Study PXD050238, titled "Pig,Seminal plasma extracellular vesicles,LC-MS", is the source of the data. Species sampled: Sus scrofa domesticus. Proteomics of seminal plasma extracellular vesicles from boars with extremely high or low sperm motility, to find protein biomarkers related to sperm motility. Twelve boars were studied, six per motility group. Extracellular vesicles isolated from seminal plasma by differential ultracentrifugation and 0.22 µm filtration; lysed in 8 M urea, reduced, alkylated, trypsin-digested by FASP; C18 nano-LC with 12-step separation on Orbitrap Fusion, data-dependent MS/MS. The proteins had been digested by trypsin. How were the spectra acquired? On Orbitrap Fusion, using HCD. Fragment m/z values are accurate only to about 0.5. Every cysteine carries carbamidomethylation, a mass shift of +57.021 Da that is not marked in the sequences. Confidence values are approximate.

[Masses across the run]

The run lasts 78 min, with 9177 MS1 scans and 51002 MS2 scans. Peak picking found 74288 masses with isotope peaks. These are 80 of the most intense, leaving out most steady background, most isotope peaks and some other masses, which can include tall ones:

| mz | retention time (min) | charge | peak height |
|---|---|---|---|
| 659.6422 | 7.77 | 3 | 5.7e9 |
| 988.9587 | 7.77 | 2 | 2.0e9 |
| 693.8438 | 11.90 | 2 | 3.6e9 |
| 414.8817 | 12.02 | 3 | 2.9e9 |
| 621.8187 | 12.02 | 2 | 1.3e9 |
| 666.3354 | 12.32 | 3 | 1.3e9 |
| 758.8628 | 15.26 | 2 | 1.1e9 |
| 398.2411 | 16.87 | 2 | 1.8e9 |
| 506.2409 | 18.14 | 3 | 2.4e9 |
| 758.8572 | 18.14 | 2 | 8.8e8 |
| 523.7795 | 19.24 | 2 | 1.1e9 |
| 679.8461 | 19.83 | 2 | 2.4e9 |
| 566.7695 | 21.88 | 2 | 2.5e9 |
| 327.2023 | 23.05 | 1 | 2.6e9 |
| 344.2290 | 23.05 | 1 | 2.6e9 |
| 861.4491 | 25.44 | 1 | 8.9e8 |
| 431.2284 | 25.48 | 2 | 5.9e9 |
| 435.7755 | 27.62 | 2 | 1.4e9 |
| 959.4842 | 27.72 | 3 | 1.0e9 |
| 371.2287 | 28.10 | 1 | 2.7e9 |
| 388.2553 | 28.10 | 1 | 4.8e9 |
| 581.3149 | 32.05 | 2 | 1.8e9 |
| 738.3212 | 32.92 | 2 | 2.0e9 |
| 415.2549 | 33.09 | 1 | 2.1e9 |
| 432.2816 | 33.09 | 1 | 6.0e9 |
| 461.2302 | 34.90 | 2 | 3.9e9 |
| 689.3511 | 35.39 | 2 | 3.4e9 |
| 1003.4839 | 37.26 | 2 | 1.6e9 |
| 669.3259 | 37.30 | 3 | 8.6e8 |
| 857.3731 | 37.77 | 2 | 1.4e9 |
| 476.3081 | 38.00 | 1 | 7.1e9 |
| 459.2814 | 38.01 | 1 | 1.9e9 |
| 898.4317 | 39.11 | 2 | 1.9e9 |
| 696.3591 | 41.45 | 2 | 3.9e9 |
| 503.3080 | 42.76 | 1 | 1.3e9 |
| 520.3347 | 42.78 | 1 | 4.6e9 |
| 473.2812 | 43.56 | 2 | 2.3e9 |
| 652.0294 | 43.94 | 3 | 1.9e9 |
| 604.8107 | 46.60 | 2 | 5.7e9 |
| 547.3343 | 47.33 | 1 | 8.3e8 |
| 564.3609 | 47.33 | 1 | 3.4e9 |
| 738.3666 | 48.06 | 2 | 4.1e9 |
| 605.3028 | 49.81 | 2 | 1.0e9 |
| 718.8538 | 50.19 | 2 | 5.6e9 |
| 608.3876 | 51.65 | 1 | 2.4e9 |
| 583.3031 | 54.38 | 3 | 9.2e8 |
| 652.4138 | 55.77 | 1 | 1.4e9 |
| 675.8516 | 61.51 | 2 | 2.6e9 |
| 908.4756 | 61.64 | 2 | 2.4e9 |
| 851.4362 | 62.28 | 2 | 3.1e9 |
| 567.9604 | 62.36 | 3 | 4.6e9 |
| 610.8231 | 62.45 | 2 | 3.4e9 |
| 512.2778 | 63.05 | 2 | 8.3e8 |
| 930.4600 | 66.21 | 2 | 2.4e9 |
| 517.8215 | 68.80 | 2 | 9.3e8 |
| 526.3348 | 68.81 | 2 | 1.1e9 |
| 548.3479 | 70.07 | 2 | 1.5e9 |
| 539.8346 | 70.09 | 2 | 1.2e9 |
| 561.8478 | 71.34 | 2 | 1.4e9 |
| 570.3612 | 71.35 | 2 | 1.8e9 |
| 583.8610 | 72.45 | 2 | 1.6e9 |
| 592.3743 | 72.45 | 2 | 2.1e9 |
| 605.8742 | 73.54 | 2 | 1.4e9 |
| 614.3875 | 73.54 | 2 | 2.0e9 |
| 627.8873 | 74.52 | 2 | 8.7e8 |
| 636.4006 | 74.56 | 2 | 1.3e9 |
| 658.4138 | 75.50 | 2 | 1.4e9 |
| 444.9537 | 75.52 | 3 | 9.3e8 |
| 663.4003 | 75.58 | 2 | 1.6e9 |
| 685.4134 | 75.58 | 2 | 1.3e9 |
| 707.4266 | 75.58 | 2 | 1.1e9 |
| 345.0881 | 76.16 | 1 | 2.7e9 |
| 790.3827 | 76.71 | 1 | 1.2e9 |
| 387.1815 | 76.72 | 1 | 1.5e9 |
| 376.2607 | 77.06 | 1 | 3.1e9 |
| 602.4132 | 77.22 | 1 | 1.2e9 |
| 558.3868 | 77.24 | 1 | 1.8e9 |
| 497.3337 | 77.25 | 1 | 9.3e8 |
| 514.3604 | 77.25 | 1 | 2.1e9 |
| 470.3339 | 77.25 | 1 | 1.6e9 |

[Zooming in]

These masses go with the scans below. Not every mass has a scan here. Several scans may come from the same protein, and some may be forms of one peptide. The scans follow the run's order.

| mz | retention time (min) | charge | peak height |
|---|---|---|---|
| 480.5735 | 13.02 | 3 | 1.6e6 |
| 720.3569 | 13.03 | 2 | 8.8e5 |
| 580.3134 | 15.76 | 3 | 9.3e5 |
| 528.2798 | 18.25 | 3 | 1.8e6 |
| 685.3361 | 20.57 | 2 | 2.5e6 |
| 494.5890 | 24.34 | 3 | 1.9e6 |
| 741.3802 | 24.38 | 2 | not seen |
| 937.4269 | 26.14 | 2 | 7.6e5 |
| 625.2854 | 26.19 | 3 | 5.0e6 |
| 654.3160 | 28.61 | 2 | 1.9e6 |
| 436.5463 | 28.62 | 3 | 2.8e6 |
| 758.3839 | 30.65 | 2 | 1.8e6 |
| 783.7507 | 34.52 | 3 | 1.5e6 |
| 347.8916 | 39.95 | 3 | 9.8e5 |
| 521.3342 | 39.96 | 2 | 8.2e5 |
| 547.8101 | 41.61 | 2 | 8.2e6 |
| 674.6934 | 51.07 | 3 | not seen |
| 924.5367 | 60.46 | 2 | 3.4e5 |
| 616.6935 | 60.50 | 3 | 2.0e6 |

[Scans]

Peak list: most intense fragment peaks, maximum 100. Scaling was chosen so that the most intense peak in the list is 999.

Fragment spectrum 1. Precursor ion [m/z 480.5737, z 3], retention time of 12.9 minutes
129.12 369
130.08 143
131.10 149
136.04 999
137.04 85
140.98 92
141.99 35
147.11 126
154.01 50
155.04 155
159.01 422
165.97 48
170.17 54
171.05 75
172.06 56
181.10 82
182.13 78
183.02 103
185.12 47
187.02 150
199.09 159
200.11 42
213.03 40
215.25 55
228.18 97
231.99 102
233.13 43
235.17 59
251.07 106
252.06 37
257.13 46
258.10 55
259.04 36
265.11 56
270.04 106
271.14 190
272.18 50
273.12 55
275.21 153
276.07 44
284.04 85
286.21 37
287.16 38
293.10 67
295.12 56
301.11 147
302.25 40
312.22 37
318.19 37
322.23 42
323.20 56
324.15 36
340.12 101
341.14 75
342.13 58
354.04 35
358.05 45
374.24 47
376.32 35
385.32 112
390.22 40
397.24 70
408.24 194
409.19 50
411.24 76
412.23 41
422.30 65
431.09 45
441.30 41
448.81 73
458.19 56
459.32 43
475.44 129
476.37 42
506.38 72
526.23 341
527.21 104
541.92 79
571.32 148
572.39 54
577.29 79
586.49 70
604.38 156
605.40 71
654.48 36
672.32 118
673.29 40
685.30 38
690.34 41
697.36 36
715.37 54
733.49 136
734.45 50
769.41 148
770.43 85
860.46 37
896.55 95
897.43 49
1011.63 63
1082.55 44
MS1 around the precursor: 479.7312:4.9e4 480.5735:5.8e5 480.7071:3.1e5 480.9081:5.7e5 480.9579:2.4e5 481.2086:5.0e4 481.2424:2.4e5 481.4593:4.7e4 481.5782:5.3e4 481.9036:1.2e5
Best match: QASAADYEETVKK
Chance of being right: 99%
Marked peaks:
* 136.04 = immonium Y
* 129.12 = y1-H2O
* 526.23 = b6-H2O
* 604.38 = y5
* 275.21 = y2
* 733.49 = y6
* 475.44 = y4
* 147.11 = y1
* 385.32 = y10+++
* 270.04 = b3-NH3
* 527.21 = b6-H2O 13C
* 183.02 = b2-NH3
* 340.12 = b4-H2O
* 896.55 = y7
* 541.92 = y9++
* 577.29 = y10++
* 411.24 = b5-H2O
* 448.81 = y7++
* 506.38 = y8++
* 605.40 = y5 13C
* 734.45 = y6 13C
* 897.43 = y7 13C
* 374.24 = y3
* 1082.55 = y9
* 476.37 = y4 13C
* 287.16 = b3

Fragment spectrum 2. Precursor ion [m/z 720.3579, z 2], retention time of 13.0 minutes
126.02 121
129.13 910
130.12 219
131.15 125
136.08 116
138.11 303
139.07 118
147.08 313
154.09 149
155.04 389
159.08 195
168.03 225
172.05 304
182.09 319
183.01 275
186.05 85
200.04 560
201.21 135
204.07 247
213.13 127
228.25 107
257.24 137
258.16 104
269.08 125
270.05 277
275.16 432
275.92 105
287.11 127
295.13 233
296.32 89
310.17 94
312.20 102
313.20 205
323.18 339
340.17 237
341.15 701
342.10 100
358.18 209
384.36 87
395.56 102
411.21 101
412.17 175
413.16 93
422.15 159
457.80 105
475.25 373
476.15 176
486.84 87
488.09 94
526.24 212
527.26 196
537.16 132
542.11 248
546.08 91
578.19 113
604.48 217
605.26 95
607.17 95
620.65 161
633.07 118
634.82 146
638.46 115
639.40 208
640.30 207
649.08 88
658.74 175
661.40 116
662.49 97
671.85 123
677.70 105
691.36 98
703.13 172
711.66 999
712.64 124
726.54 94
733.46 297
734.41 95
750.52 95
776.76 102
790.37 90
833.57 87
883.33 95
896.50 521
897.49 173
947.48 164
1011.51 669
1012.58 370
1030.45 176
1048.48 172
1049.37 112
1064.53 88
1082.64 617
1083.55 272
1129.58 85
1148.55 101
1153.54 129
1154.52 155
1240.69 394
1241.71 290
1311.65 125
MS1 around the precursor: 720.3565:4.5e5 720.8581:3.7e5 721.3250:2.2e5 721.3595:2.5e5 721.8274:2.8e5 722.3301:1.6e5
Same neutral mass as scan 1, at another charge and at about the same time. Shared peaks include scan 1's b3, y1, y2, y4, y5, y6, y7 and y9.
Best match: QASAADYEETVKK
Chance of being right: 99%
Marked peaks:
* 711.66 = prec-H2O++
* 129.13 = y1-H2O
* 341.15 = b4-NH3
* 1011.51 = y8
* 1082.64 = y9
* 200.04 = b2
* 896.50 = y7
* 275.16 = y2
* 1240.69 = y11
* 475.25 = y4
* 1012.58 = y8 13C
* 182.09 = b2-H2O
* 147.08 = y1
* 172.05 = a2
* 733.46 = y6
* 1241.71 = y11 13C
* 270.05 = b3-NH3
* 1083.55 = y9 13C
* 340.17 = b4-H2O
* 604.48 = y5
* 526.24 = b6-H2O
* 358.18 = b4
* 412.17 = b5-NH3
* 897.49 = y7 13C
* 1048.48 = b10-H2O
* 947.48 = b9-H2O
* 257.24 = y2-H2O
* 1153.54 = y10
* 287.11 = b3
* 1311.65 = y12
* 269.08 = b3-H2O
* 136.08 = immonium Y
* 411.21 = b5-H2O
* 1148.55 = b11-NH3
* 734.41 = y6 13C

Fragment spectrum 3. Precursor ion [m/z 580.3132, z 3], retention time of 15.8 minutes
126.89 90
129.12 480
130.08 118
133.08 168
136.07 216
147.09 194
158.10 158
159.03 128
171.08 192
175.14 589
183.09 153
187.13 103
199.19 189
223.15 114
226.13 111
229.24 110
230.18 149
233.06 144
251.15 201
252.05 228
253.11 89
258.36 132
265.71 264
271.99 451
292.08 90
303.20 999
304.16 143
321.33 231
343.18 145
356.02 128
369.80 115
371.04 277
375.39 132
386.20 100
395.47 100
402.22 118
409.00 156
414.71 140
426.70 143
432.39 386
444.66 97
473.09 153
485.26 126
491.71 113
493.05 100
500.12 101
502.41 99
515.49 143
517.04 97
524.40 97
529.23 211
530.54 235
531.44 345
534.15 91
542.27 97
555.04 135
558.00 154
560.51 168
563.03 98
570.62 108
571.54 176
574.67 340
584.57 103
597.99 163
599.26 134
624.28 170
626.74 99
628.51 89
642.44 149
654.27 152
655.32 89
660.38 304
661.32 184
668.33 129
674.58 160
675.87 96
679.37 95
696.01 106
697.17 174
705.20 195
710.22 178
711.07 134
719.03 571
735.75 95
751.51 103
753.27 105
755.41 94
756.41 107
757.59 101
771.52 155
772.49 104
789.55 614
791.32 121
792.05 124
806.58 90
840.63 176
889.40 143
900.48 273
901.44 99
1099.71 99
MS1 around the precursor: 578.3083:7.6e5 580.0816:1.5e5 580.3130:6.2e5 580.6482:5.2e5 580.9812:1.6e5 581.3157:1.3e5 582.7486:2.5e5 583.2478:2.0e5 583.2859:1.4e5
Best match: RLSQRPTPEELEQR
Chance of being right: 99%
Marked peaks:
* 303.20 = y2
* 175.14 = y1
* 719.03 = b12++
* 129.12 = a1
* 432.39 = y3
* 574.67 = prec-H2O+++
* 900.48 = y7
* 321.33 = b5++
* 597.99 = b10++
* 485.26 = b4
* 792.05 = y13++
* 901.44 = y7 13C

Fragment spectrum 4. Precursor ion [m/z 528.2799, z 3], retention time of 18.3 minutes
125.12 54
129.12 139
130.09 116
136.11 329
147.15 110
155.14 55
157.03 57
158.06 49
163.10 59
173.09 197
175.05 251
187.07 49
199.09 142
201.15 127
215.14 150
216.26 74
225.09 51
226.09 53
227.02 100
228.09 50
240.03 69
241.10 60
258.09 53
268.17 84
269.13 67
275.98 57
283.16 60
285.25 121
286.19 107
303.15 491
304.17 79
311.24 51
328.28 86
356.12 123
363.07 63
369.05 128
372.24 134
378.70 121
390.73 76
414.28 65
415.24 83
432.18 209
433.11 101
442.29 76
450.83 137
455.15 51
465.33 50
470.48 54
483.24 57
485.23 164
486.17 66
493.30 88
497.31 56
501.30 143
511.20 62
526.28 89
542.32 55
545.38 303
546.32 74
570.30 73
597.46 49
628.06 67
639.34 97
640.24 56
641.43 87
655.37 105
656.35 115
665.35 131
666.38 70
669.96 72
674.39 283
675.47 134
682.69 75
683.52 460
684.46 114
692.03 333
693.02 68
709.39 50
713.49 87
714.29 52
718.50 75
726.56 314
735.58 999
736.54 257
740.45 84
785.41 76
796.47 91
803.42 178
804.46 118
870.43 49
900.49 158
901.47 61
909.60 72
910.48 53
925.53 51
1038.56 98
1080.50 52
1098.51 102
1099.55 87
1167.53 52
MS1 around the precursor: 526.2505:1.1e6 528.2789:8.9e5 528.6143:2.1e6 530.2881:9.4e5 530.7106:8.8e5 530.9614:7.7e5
Compared with scan 3, the neutral mass is about 156.10 Da lighter. Shared peaks include that scan's y1, y2, y3 and y7.
Best match: LSQRPTPEELEQR
Chance of being right: 99%
Marked peaks:
* 735.58 = y12++
* 303.15 = y2
* 692.03 = y11++
* 726.56 = y12-H2O++
* 545.38 = y4
* 674.39 = y5
* 175.05 = y1
* 432.18 = y3
* 173.09 = a2
* 803.42 = y6
* 485.23 = b4
* 900.49 = y7
* 501.30 = y8++
* 450.83 = y7++
* 675.47 = y5 13C
* 665.35 = b6-H2O
* 201.15 = b2
* 285.25 = y2-H2O
* 804.46 = y6 13C
* 656.35 = y5-H2O
* 1098.51 = y9
* 1038.56 = b9
* 1099.55 = y9 13C
* 415.24 = y3-NH3
* 390.73 = b7++
* 785.41 = y6-H2O
* 546.32 = y4 13C
* 909.60 = b8
* 628.06 = y10++
* 486.17 = b4 13C
* 414.28 = y3-H2O
* 901.47 = y7 13C
* 910.48 = b8 13C
* 311.24 = b3-H2O

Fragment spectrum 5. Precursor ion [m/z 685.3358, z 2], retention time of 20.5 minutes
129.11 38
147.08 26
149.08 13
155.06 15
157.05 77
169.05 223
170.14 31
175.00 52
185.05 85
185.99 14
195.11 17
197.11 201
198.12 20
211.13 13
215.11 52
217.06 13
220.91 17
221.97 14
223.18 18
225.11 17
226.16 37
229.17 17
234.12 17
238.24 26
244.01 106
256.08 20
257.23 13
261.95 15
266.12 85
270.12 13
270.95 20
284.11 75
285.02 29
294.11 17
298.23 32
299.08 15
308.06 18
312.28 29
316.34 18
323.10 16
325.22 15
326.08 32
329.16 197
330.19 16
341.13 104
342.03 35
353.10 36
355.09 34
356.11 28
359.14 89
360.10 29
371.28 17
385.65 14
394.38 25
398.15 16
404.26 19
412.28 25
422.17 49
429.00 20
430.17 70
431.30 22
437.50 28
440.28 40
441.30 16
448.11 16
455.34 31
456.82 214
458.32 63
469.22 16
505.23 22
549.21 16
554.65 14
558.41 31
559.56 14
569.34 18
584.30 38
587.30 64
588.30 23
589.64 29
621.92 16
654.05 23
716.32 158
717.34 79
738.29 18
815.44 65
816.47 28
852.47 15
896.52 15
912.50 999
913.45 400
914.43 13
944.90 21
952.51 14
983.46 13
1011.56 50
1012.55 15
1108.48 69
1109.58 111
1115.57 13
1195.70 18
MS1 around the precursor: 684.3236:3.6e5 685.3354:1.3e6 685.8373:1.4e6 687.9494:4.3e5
Best match: SSSPVPVEEEPGR
Chance of being right: 99%
Marked peaks:
* 912.50 = y8
* 913.45 = y8 13C
* 456.82 = y8++
* 329.16 = y3
* 716.32 = y6
* 244.01 = b3-H2O
* 341.13 = b4-H2O
* 359.14 = b4
* 717.34 = y6 13C
* 430.17 = a5
* 1108.48 = y10
* 815.44 = y7
* 587.30 = y5
* 215.11 = y2-NH3
* 1011.56 = y9
* 312.28 = y3-NH3
* 360.10 = b4 13C
* 816.47 = y7 13C
* 147.08 = a2
* 588.30 = y5 13C
* 1012.55 = y9 13C

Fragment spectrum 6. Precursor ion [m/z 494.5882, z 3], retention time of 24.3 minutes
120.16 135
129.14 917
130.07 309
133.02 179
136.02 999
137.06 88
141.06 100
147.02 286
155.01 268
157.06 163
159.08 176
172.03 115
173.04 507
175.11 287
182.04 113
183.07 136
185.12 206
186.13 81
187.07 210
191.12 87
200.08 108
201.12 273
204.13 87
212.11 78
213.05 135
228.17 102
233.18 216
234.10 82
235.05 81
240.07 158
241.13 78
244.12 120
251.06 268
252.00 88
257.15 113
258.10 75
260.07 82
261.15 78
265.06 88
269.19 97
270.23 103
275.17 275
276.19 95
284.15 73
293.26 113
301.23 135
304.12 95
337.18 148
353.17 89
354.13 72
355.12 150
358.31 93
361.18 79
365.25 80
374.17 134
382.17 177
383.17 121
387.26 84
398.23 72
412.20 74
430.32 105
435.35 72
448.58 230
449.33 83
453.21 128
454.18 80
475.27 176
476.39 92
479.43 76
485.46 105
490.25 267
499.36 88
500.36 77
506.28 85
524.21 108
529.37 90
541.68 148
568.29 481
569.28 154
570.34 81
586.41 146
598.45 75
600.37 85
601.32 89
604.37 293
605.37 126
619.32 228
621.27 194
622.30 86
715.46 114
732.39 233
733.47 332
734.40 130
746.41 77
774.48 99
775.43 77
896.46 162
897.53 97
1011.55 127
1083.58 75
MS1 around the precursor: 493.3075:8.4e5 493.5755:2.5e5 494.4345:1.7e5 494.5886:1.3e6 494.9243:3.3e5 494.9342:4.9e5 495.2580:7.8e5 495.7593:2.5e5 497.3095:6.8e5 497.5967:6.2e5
Best match: QASLADYEETVKK
Chance of being right: 99%
Marked peaks:
* 136.02 = immonium Y
* 129.14 = y1-H2O
* 568.29 = b6-H2O
* 733.47 = y6
* 604.37 = y5
* 147.02 = y1
* 275.17 = y2
* 382.17 = b4-H2O
* 475.27 = y4
* 896.46 = y7
* 569.28 = b6-H2O 13C
* 541.68 = y9++
* 183.07 = b2-NH3
* 374.17 = y3
* 734.40 = y6 13C
* 453.21 = b5-H2O
* 1011.55 = y8
* 605.37 = y5 13C
* 172.03 = a2
* 257.15 = y2-H2O
* 182.04 = b2-H2O
* 200.08 = b2
* 897.53 = y7 13C
* 506.28 = y8++
* 598.45 = y10++

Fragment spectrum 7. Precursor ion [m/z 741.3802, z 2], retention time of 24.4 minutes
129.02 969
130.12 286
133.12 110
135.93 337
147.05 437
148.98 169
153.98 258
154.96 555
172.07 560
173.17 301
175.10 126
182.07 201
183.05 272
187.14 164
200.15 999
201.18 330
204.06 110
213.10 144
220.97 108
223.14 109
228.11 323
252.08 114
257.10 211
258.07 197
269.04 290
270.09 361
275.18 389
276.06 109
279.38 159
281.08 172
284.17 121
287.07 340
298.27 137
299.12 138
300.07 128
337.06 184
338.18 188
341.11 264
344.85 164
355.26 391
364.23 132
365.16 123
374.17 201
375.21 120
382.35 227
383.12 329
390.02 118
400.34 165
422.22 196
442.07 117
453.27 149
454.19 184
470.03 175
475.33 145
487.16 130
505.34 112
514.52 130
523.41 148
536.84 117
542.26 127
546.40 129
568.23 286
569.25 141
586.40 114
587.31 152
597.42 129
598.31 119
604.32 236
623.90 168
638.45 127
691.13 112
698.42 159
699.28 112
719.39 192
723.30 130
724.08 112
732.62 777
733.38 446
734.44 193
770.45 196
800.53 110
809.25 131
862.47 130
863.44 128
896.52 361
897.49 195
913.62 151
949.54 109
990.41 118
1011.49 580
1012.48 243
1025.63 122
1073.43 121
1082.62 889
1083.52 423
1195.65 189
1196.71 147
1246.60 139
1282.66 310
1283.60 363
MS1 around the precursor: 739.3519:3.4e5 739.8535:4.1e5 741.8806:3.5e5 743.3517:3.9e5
Same neutral mass as scan 6, in a different charge state and at about the same time. The peaks in common include scan 6's b2, y1, y2, y3, y4, y5, y7 and y8.
Best match: QASLADYEETVKK
Chance of being right: 99%
Marked peaks:
* 200.15 = b2
* 129.02 = y1-H2O
* 1082.62 = y9
* 732.62 = prec-H2O++
* 1011.49 = y8
* 172.07 = a2
* 147.05 = y1
* 1083.52 = y9 13C
* 275.18 = y2
* 270.09 = b3-NH3
* 896.52 = y7
* 287.07 = b3
* 135.93 = immonium Y
* 383.12 = b4-NH3
* 1282.66 = y11
* 269.04 = b3-H2O
* 568.23 = b6-H2O
* 183.05 = b2-NH3
* 1012.48 = y8 13C
* 604.32 = y5
* 257.10 = y2-H2O
* 182.07 = b2-H2O
* 374.17 = y3
* 897.49 = y7 13C
* 1195.65 = y10
* 454.19 = b5-NH3
* 400.34 = b4
* 587.31 = y5-NH3
* 453.27 = b5-H2O
* 1196.71 = y10 13C
* 475.33 = y4
* 990.41 = b9-NH3
* 586.40 = b6 or y5-H2O

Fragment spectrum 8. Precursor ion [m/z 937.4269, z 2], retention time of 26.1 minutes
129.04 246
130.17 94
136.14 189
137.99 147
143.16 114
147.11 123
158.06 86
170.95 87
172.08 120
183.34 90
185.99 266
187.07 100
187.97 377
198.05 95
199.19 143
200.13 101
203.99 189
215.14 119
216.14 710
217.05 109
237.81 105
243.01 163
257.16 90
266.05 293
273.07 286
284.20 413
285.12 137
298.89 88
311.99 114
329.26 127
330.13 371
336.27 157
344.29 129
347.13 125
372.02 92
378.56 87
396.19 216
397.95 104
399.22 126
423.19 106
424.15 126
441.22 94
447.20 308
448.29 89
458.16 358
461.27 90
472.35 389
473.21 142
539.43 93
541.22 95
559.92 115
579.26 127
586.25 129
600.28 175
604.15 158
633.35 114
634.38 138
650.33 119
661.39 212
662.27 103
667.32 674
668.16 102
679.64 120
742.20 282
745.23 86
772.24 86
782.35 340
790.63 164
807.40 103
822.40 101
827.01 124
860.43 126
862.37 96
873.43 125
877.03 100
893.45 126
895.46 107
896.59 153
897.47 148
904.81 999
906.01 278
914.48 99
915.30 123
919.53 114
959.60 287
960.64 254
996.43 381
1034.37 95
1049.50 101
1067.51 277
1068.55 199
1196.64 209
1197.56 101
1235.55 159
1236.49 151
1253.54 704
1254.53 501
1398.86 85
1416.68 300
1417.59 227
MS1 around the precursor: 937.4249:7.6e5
Best match: NTGGQYGEATIDGYYHK
Chance of being right: 99%
Marked peaks:
* 216.14 = b2
* 1253.54 = y11
* 667.32 = y5
* 1254.53 = y11 13C
* 284.20 = y2
* 996.43 = y8
* 187.97 = a2
* 330.13 = b4
* 458.16 = b5
* 782.35 = y6
* 447.20 = y3
* 1416.68 = y12
* 273.07 = b3
* 1067.51 = y9
* 1417.59 = y12 13C
* 1196.64 = y10
* 1068.55 = y9 13C
* 136.14 = immonium Y
* 1235.55 = y11-H2O
* 604.15 = b6-NH3
* 1236.49 = y11-H2O 13C
* 860.43 = b9-H2O
* 147.11 = y1
* 650.33 = a7 or y5-NH3
* 895.46 = y7
* 807.40 = b8
* 668.16 = y5 13C
* 1197.56 = y10 13C
* 1049.50 = y9-H2O
* 198.05 = b2-H2O
* 441.22 = b5-NH3
* 448.29 = y3 13C

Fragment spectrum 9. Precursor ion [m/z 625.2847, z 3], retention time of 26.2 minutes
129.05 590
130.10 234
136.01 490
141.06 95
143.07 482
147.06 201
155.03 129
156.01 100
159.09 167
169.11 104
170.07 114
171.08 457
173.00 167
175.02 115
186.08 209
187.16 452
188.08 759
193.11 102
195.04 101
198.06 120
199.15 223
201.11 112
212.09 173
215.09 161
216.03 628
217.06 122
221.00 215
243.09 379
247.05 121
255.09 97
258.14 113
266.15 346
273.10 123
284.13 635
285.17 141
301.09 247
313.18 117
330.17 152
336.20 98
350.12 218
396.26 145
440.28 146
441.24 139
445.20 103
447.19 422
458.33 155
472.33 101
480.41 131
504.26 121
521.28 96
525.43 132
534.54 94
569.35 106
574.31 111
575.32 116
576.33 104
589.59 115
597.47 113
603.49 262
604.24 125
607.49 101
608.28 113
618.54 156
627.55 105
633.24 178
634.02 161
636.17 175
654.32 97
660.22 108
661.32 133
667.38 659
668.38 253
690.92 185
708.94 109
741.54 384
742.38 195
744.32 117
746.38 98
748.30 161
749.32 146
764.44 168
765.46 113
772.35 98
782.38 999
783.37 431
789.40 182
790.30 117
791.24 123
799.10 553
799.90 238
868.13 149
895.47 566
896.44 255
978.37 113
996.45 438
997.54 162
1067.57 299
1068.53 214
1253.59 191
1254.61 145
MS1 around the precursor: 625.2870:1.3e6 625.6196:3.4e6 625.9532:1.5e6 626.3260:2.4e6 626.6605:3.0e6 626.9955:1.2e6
Same neutral mass as scan 8, at another charge and at about the same time. Shared peaks include scan 8's y2, y3, y5, y6, y7, y8, y9 and y11.
Best match: NTGGQYGEATIDGYYHK
Chance of being right: 99%
Marked peaks:
* 782.38 = y6
* 188.08 = a2
* 667.38 = y5
* 284.13 = y2
* 216.03 = b2
* 129.05 = y1-H2O
* 895.47 = y7
* 136.01 = immonium Y
* 996.45 = y8
* 783.37 = y6 13C
* 447.19 = y3
* 266.15 = y2-H2O
* 1067.57 = y9
* 896.44 = y7 13C
* 668.38 = y5 13C
* 1068.53 = y9 13C
* 147.06 = y1
* 1253.59 = y11
* 997.54 = y8 13C
* 330.17 = b4
* 1254.61 = y11 13C
* 604.24 = b12++ or b6-NH3
* 273.10 = b3
* 198.06 = b2-H2O
* 708.94 = y12++
* 627.55 = y11++
* 255.09 = b3-H2O
* 534.54 = y9++ or y14+++

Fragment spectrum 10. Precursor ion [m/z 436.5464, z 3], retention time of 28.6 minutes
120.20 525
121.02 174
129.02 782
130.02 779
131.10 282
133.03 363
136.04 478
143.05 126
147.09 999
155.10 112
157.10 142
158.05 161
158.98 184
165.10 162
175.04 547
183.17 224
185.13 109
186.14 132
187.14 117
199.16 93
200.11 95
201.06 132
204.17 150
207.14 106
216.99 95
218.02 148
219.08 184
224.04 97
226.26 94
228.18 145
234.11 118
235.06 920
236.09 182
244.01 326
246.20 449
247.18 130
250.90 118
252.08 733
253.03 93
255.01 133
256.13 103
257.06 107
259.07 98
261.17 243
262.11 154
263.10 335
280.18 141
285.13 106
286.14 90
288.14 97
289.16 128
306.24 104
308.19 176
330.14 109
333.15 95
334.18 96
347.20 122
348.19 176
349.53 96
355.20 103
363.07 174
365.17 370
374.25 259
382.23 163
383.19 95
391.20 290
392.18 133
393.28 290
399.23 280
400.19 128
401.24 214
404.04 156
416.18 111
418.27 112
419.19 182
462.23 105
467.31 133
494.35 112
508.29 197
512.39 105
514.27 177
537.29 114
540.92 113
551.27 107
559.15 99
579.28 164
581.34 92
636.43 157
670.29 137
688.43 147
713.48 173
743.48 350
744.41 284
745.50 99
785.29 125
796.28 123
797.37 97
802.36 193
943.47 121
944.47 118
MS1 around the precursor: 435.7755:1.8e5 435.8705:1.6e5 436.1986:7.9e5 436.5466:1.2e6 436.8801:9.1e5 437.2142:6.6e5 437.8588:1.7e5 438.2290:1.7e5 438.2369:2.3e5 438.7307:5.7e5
Best match: LNHFCGADFVK
Chance of being right: 99%
Marked peaks:
* 147.09 = y1
* 129.02 = y1-H2O
* 120.20 = immonium F
* 246.20 = y2
* 365.17 = b3 or b6++
* 393.28 = y3
* 508.29 = y4
* 348.19 = b3-NH3
* 579.28 = y5
* 636.43 = y6
* 228.18 = b2
* 347.20 = b3-H2O
* 943.47 = y8
* 540.92 = y9++
* 200.11 = a2
* 581.34 = b10++

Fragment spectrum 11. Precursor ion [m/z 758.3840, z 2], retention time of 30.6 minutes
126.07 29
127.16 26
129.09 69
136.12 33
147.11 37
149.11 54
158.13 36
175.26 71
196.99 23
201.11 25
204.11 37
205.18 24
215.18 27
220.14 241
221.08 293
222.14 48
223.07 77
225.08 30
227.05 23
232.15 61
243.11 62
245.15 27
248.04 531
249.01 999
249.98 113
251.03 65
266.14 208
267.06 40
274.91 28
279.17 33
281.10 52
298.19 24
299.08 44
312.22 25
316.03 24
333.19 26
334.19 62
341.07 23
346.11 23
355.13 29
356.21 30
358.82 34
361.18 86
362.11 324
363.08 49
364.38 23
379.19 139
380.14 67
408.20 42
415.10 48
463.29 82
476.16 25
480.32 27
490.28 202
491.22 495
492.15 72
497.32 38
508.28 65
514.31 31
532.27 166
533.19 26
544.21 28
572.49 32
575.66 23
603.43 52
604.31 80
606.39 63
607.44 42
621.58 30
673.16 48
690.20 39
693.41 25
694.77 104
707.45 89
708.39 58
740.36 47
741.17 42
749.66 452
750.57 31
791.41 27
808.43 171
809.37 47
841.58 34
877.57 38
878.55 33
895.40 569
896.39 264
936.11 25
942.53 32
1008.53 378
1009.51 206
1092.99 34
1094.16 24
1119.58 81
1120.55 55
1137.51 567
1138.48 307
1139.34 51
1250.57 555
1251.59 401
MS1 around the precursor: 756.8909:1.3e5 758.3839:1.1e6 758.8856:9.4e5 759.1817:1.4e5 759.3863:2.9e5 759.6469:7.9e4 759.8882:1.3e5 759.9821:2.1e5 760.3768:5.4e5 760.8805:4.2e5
Best match: unidentified

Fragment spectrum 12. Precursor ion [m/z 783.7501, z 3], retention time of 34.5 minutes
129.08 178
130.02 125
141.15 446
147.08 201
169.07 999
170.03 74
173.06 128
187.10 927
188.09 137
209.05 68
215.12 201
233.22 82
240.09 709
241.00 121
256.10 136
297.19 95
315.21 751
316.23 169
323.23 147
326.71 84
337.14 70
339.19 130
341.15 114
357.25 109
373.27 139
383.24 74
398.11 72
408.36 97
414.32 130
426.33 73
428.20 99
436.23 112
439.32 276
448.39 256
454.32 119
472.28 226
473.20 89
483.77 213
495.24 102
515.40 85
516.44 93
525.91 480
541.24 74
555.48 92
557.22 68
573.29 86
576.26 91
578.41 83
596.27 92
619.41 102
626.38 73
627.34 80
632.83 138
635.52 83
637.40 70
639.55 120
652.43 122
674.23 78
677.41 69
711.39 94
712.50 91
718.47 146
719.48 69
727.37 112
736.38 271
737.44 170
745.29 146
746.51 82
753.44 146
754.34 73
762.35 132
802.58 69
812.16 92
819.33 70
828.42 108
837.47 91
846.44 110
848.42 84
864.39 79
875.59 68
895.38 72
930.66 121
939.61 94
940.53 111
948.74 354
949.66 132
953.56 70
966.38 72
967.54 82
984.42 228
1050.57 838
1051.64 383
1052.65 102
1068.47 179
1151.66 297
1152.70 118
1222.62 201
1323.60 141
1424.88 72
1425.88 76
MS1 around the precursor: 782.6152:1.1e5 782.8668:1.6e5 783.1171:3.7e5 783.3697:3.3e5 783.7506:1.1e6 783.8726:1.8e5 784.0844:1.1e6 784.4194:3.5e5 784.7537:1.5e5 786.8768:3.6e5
Best match: TLPAAPASTN[Deamidated]TTATPSLTHTVPAK
Chance of being right: 90%
Marked peaks:
* 187.10 = a2
* 1050.57 = y10
* 315.21 = y3
* 525.91 = y10++
* 1051.64 = y10 13C
* 948.74 = y19++
* 1151.66 = y11
* 736.38 = y7-NH3
* 147.08 = y1
* 215.12 = b2
* 1222.62 = y12
* 129.08 = y1-H2O
* 737.44 = y7-NH3 13C
* 753.44 = y7
* 1323.60 = y13
* 414.32 = y4
* 652.43 = y6
* 454.32 = b5
* 1152.70 = y11 13C
* 297.19 = y3-H2O
* 555.48 = b12-H2O++
* 576.26 = y11++
* 515.40 = y5
* 326.71 = y6++
* 864.39 = y17++
* 1425.88 = y14 13C
* 383.24 = b4
* 426.33 = a5
* 754.34 = y7 13C
* 1424.88 = y14
* 953.56 = y9

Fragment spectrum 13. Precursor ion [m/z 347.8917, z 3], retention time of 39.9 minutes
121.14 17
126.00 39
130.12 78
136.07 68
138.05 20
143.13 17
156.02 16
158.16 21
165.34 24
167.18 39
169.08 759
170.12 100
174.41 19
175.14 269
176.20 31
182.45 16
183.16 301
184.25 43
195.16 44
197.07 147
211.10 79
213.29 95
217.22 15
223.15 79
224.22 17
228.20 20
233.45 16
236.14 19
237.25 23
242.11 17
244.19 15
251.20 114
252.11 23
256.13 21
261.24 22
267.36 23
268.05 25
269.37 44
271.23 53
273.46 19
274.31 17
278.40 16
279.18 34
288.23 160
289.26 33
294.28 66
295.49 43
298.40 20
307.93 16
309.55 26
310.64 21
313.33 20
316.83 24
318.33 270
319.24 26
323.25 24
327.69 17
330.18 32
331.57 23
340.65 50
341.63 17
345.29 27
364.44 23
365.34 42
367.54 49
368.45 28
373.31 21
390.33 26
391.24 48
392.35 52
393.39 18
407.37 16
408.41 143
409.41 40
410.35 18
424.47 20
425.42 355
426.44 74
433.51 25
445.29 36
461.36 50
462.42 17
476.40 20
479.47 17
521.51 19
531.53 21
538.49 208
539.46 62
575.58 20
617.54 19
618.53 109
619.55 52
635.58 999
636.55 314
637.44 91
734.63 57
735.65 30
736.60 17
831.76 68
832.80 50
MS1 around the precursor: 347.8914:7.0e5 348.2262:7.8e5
Best match: LPPVPLHIR
Chance of being right: 98%
Marked peaks:
* 635.58 = y5
* 425.42 = y3
* 636.55 = y5 13C
* 183.16 = a2
* 318.33 = y5++
* 175.14 = y1
* 538.49 = y4
* 288.23 = y2
* 408.41 = y3-NH3
* 618.53 = y5-NH3
* 213.29 = y3++
* 426.44 = y3 13C
* 831.76 = y7
* 539.46 = y4 13C
* 734.63 = y6
* 619.55 = y5-NH3 13C
* 409.41 = y3-NH3 13C
* 735.65 = y6 13C

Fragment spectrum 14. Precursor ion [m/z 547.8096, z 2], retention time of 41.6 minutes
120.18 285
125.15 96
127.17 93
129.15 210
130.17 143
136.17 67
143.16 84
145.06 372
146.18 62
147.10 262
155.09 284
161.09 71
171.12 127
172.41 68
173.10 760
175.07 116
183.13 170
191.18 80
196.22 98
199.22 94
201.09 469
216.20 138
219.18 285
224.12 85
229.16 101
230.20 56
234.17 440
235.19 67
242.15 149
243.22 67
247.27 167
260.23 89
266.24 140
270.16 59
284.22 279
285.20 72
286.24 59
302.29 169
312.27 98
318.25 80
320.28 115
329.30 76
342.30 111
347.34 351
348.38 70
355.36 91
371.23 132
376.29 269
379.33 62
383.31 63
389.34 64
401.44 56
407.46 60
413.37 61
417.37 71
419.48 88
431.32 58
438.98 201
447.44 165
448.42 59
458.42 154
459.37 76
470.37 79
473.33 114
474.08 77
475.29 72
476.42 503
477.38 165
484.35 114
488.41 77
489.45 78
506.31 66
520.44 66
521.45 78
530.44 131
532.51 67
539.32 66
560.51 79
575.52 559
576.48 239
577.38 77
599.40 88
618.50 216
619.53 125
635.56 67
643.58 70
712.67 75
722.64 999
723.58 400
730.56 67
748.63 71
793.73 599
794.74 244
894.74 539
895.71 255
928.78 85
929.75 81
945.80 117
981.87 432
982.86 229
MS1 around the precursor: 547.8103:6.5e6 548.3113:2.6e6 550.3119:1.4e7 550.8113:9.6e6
Best match: LSTAFVELSK
Chance of being right: 99%
Marked peaks:
* 722.64 = y6
* 173.10 = a2
* 793.73 = y7
* 575.52 = y5
* 894.74 = y8
* 476.42 = y4
* 201.09 = b2
* 234.17 = y2
* 981.87 = y9
* 723.58 = y6 13C
* 347.34 = y3
* 120.18 = immonium F
* 284.22 = b3-H2O
* 147.10 = y1
* 895.71 = y8 13C
* 794.74 = y7 13C
* 576.48 = y5 13C
* 982.86 = y9 13C
* 183.13 = b2-H2O
* 302.29 = b3
* 477.38 = y4 13C
* 458.42 = y4-H2O
* 216.20 = y2-H2O
* 355.36 = b4-H2O
* 329.30 = y3-H2O
* 748.63 = b7
* 730.56 = b7-H2O
* 520.44 = b5

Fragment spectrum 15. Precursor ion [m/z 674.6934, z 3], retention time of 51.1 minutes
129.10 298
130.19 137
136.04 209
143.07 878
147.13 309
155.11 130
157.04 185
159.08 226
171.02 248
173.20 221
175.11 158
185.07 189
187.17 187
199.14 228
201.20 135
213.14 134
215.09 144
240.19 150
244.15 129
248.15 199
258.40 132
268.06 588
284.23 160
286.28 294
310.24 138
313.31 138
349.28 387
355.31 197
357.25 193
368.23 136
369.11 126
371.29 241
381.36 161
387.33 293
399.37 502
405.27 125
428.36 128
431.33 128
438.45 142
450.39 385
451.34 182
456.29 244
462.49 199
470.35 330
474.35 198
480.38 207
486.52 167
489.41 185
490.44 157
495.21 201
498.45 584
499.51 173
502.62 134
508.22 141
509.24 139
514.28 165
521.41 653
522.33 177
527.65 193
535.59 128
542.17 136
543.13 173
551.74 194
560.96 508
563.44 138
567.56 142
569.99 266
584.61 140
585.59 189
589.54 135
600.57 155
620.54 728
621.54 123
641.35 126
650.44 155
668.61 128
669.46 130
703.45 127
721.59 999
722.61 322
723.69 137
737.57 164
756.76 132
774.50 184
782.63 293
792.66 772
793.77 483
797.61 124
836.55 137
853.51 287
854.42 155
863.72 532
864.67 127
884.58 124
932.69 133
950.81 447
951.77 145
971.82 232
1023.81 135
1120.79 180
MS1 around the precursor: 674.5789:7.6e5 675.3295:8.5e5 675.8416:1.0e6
Best match: GIPSTLVSTSESAATVATTTK
Chance of being right: 99%
Marked peaks:
* 721.59 = y7
* 143.07 = a2
* 792.66 = y8
* 620.54 = y6
* 521.41 = y5
* 268.06 = b3
* 863.72 = y9
* 793.77 = y8 13C
* 950.81 = y10
* 349.28 = y3
* 450.39 = y4
* 722.61 = y7 13C
* 147.13 = y1
* 456.29 = b5
* 248.15 = y2
* 355.31 = b4
* 522.33 = y5 13C
* 737.57 = b8-H2O
* 240.19 = a3
* 951.77 = y10 13C
* 668.61 = b7
* 864.67 = y9 13C
* 621.54 = y6 13C

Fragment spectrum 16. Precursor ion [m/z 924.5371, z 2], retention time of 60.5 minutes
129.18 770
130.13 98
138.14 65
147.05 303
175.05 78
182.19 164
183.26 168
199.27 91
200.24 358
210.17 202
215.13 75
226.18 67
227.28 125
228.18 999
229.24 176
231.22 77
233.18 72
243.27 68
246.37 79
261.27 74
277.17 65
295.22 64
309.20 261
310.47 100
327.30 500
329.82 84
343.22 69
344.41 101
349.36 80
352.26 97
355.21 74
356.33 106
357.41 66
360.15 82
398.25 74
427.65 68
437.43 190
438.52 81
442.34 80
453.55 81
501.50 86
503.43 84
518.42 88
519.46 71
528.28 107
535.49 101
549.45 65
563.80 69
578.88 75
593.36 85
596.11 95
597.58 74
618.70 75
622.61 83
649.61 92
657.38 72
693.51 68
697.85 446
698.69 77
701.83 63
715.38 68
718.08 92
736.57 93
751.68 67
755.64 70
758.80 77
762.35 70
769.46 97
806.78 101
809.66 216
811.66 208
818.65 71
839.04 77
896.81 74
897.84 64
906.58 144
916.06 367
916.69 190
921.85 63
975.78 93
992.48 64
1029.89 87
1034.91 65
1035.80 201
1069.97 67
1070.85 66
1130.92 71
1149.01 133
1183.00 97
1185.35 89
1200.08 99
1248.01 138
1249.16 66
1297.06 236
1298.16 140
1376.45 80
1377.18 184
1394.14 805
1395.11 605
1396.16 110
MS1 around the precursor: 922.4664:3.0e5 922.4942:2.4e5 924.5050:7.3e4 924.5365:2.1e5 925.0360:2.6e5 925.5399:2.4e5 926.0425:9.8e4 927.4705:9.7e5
Best match: QVVKPPGLQEAINDLVK
Chance of being right: 99%
Marked peaks:
* 228.18 = b2
* 1394.14 = y13
* 129.18 = y1-H2O
* 1395.11 = y13 13C
* 327.30 = b3
* 697.85 = y13++
* 200.24 = a2
* 147.05 = y1
* 309.20 = b3-H2O
* 210.17 = b2-H2O
* 437.43 = b4-H2O
* 535.49 = b5-NH3
* 649.61 = b6
* 1029.89 = y9
* 246.37 = y2
* 755.64 = y7-NH3

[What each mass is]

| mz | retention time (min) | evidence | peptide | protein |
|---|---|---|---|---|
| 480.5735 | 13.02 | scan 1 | QASAADYEETVKK | Alpha-aminoadipic semialdehyde dehydrogenase (A0A481AQ46) |
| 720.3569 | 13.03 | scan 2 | QASAADYEETVKK | Alpha-aminoadipic semialdehyde dehydrogenase (A0A481AQ46) |
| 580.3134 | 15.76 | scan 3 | RLSQRPTPEELEQR | MED18 |
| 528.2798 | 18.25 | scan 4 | LSQRPTPEELEQR | MED18 |
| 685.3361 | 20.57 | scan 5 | SSSPVPVEEEPGR | MED18 |
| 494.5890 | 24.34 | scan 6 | QASLADYEETVKK | a variant or close relative of Alpha-aminoadipic semialdehyde dehydrogenase (A0A481AQ46) |
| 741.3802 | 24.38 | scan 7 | QASLADYEETVKK | a variant or close relative of Alpha-aminoadipic semialdehyde dehydrogenase (A0A481AQ46) |
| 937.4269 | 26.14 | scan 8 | NTGGQYGEATIDGYYHK | PGM3 |
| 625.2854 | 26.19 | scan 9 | NTGGQYGEATIDGYYHK | PGM3 |
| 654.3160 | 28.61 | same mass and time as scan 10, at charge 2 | LNHFCGADFVK | PGM3 |
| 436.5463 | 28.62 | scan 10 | LNHFCGADFVK | PGM3 |
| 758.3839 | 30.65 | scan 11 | unassigned | - |
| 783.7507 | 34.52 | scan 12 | TLPAAPASTN[Deamidated]TTATPSLTHTVPAK | MED18 |
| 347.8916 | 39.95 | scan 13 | LPPVPLHIR | MED18 |
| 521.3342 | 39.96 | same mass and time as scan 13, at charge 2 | LPPVPLHIR | MED18 |
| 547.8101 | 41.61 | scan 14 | LSTAFVELSK | PGM3 |
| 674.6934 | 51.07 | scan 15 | GIPSTLVSTSESAATVATTTK | MED18 |
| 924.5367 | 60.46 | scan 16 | QVVKPPGLQEAINDLVK | PGM3 |
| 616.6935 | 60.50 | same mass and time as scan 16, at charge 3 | QVVKPPGLQEAINDLVK | PGM3 |

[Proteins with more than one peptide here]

- Scans 1, 2, 6 and 7: 2 peptides of Alpha-aminoadipic semialdehyde dehydrogenase (A0A481AQ46) or of its close relatives.
- Scans 3, 4, 5, 12, 13 and 15: 6 peptides of Phosphatase and actin regulator 4 (MED18, A0A4X1TMH9). These scans cover residues 152-164, 272-295, 338-358, 453-461 and 630-643 of its 744 residues.
- Scans 8, 9, 10, 14 and 16: 4 peptides of Phosphoacetylglucosamine mutase (PGM3, F1RQM2). These scans cover residues 170-196, 245-255 and 470-486 of its 542 residues.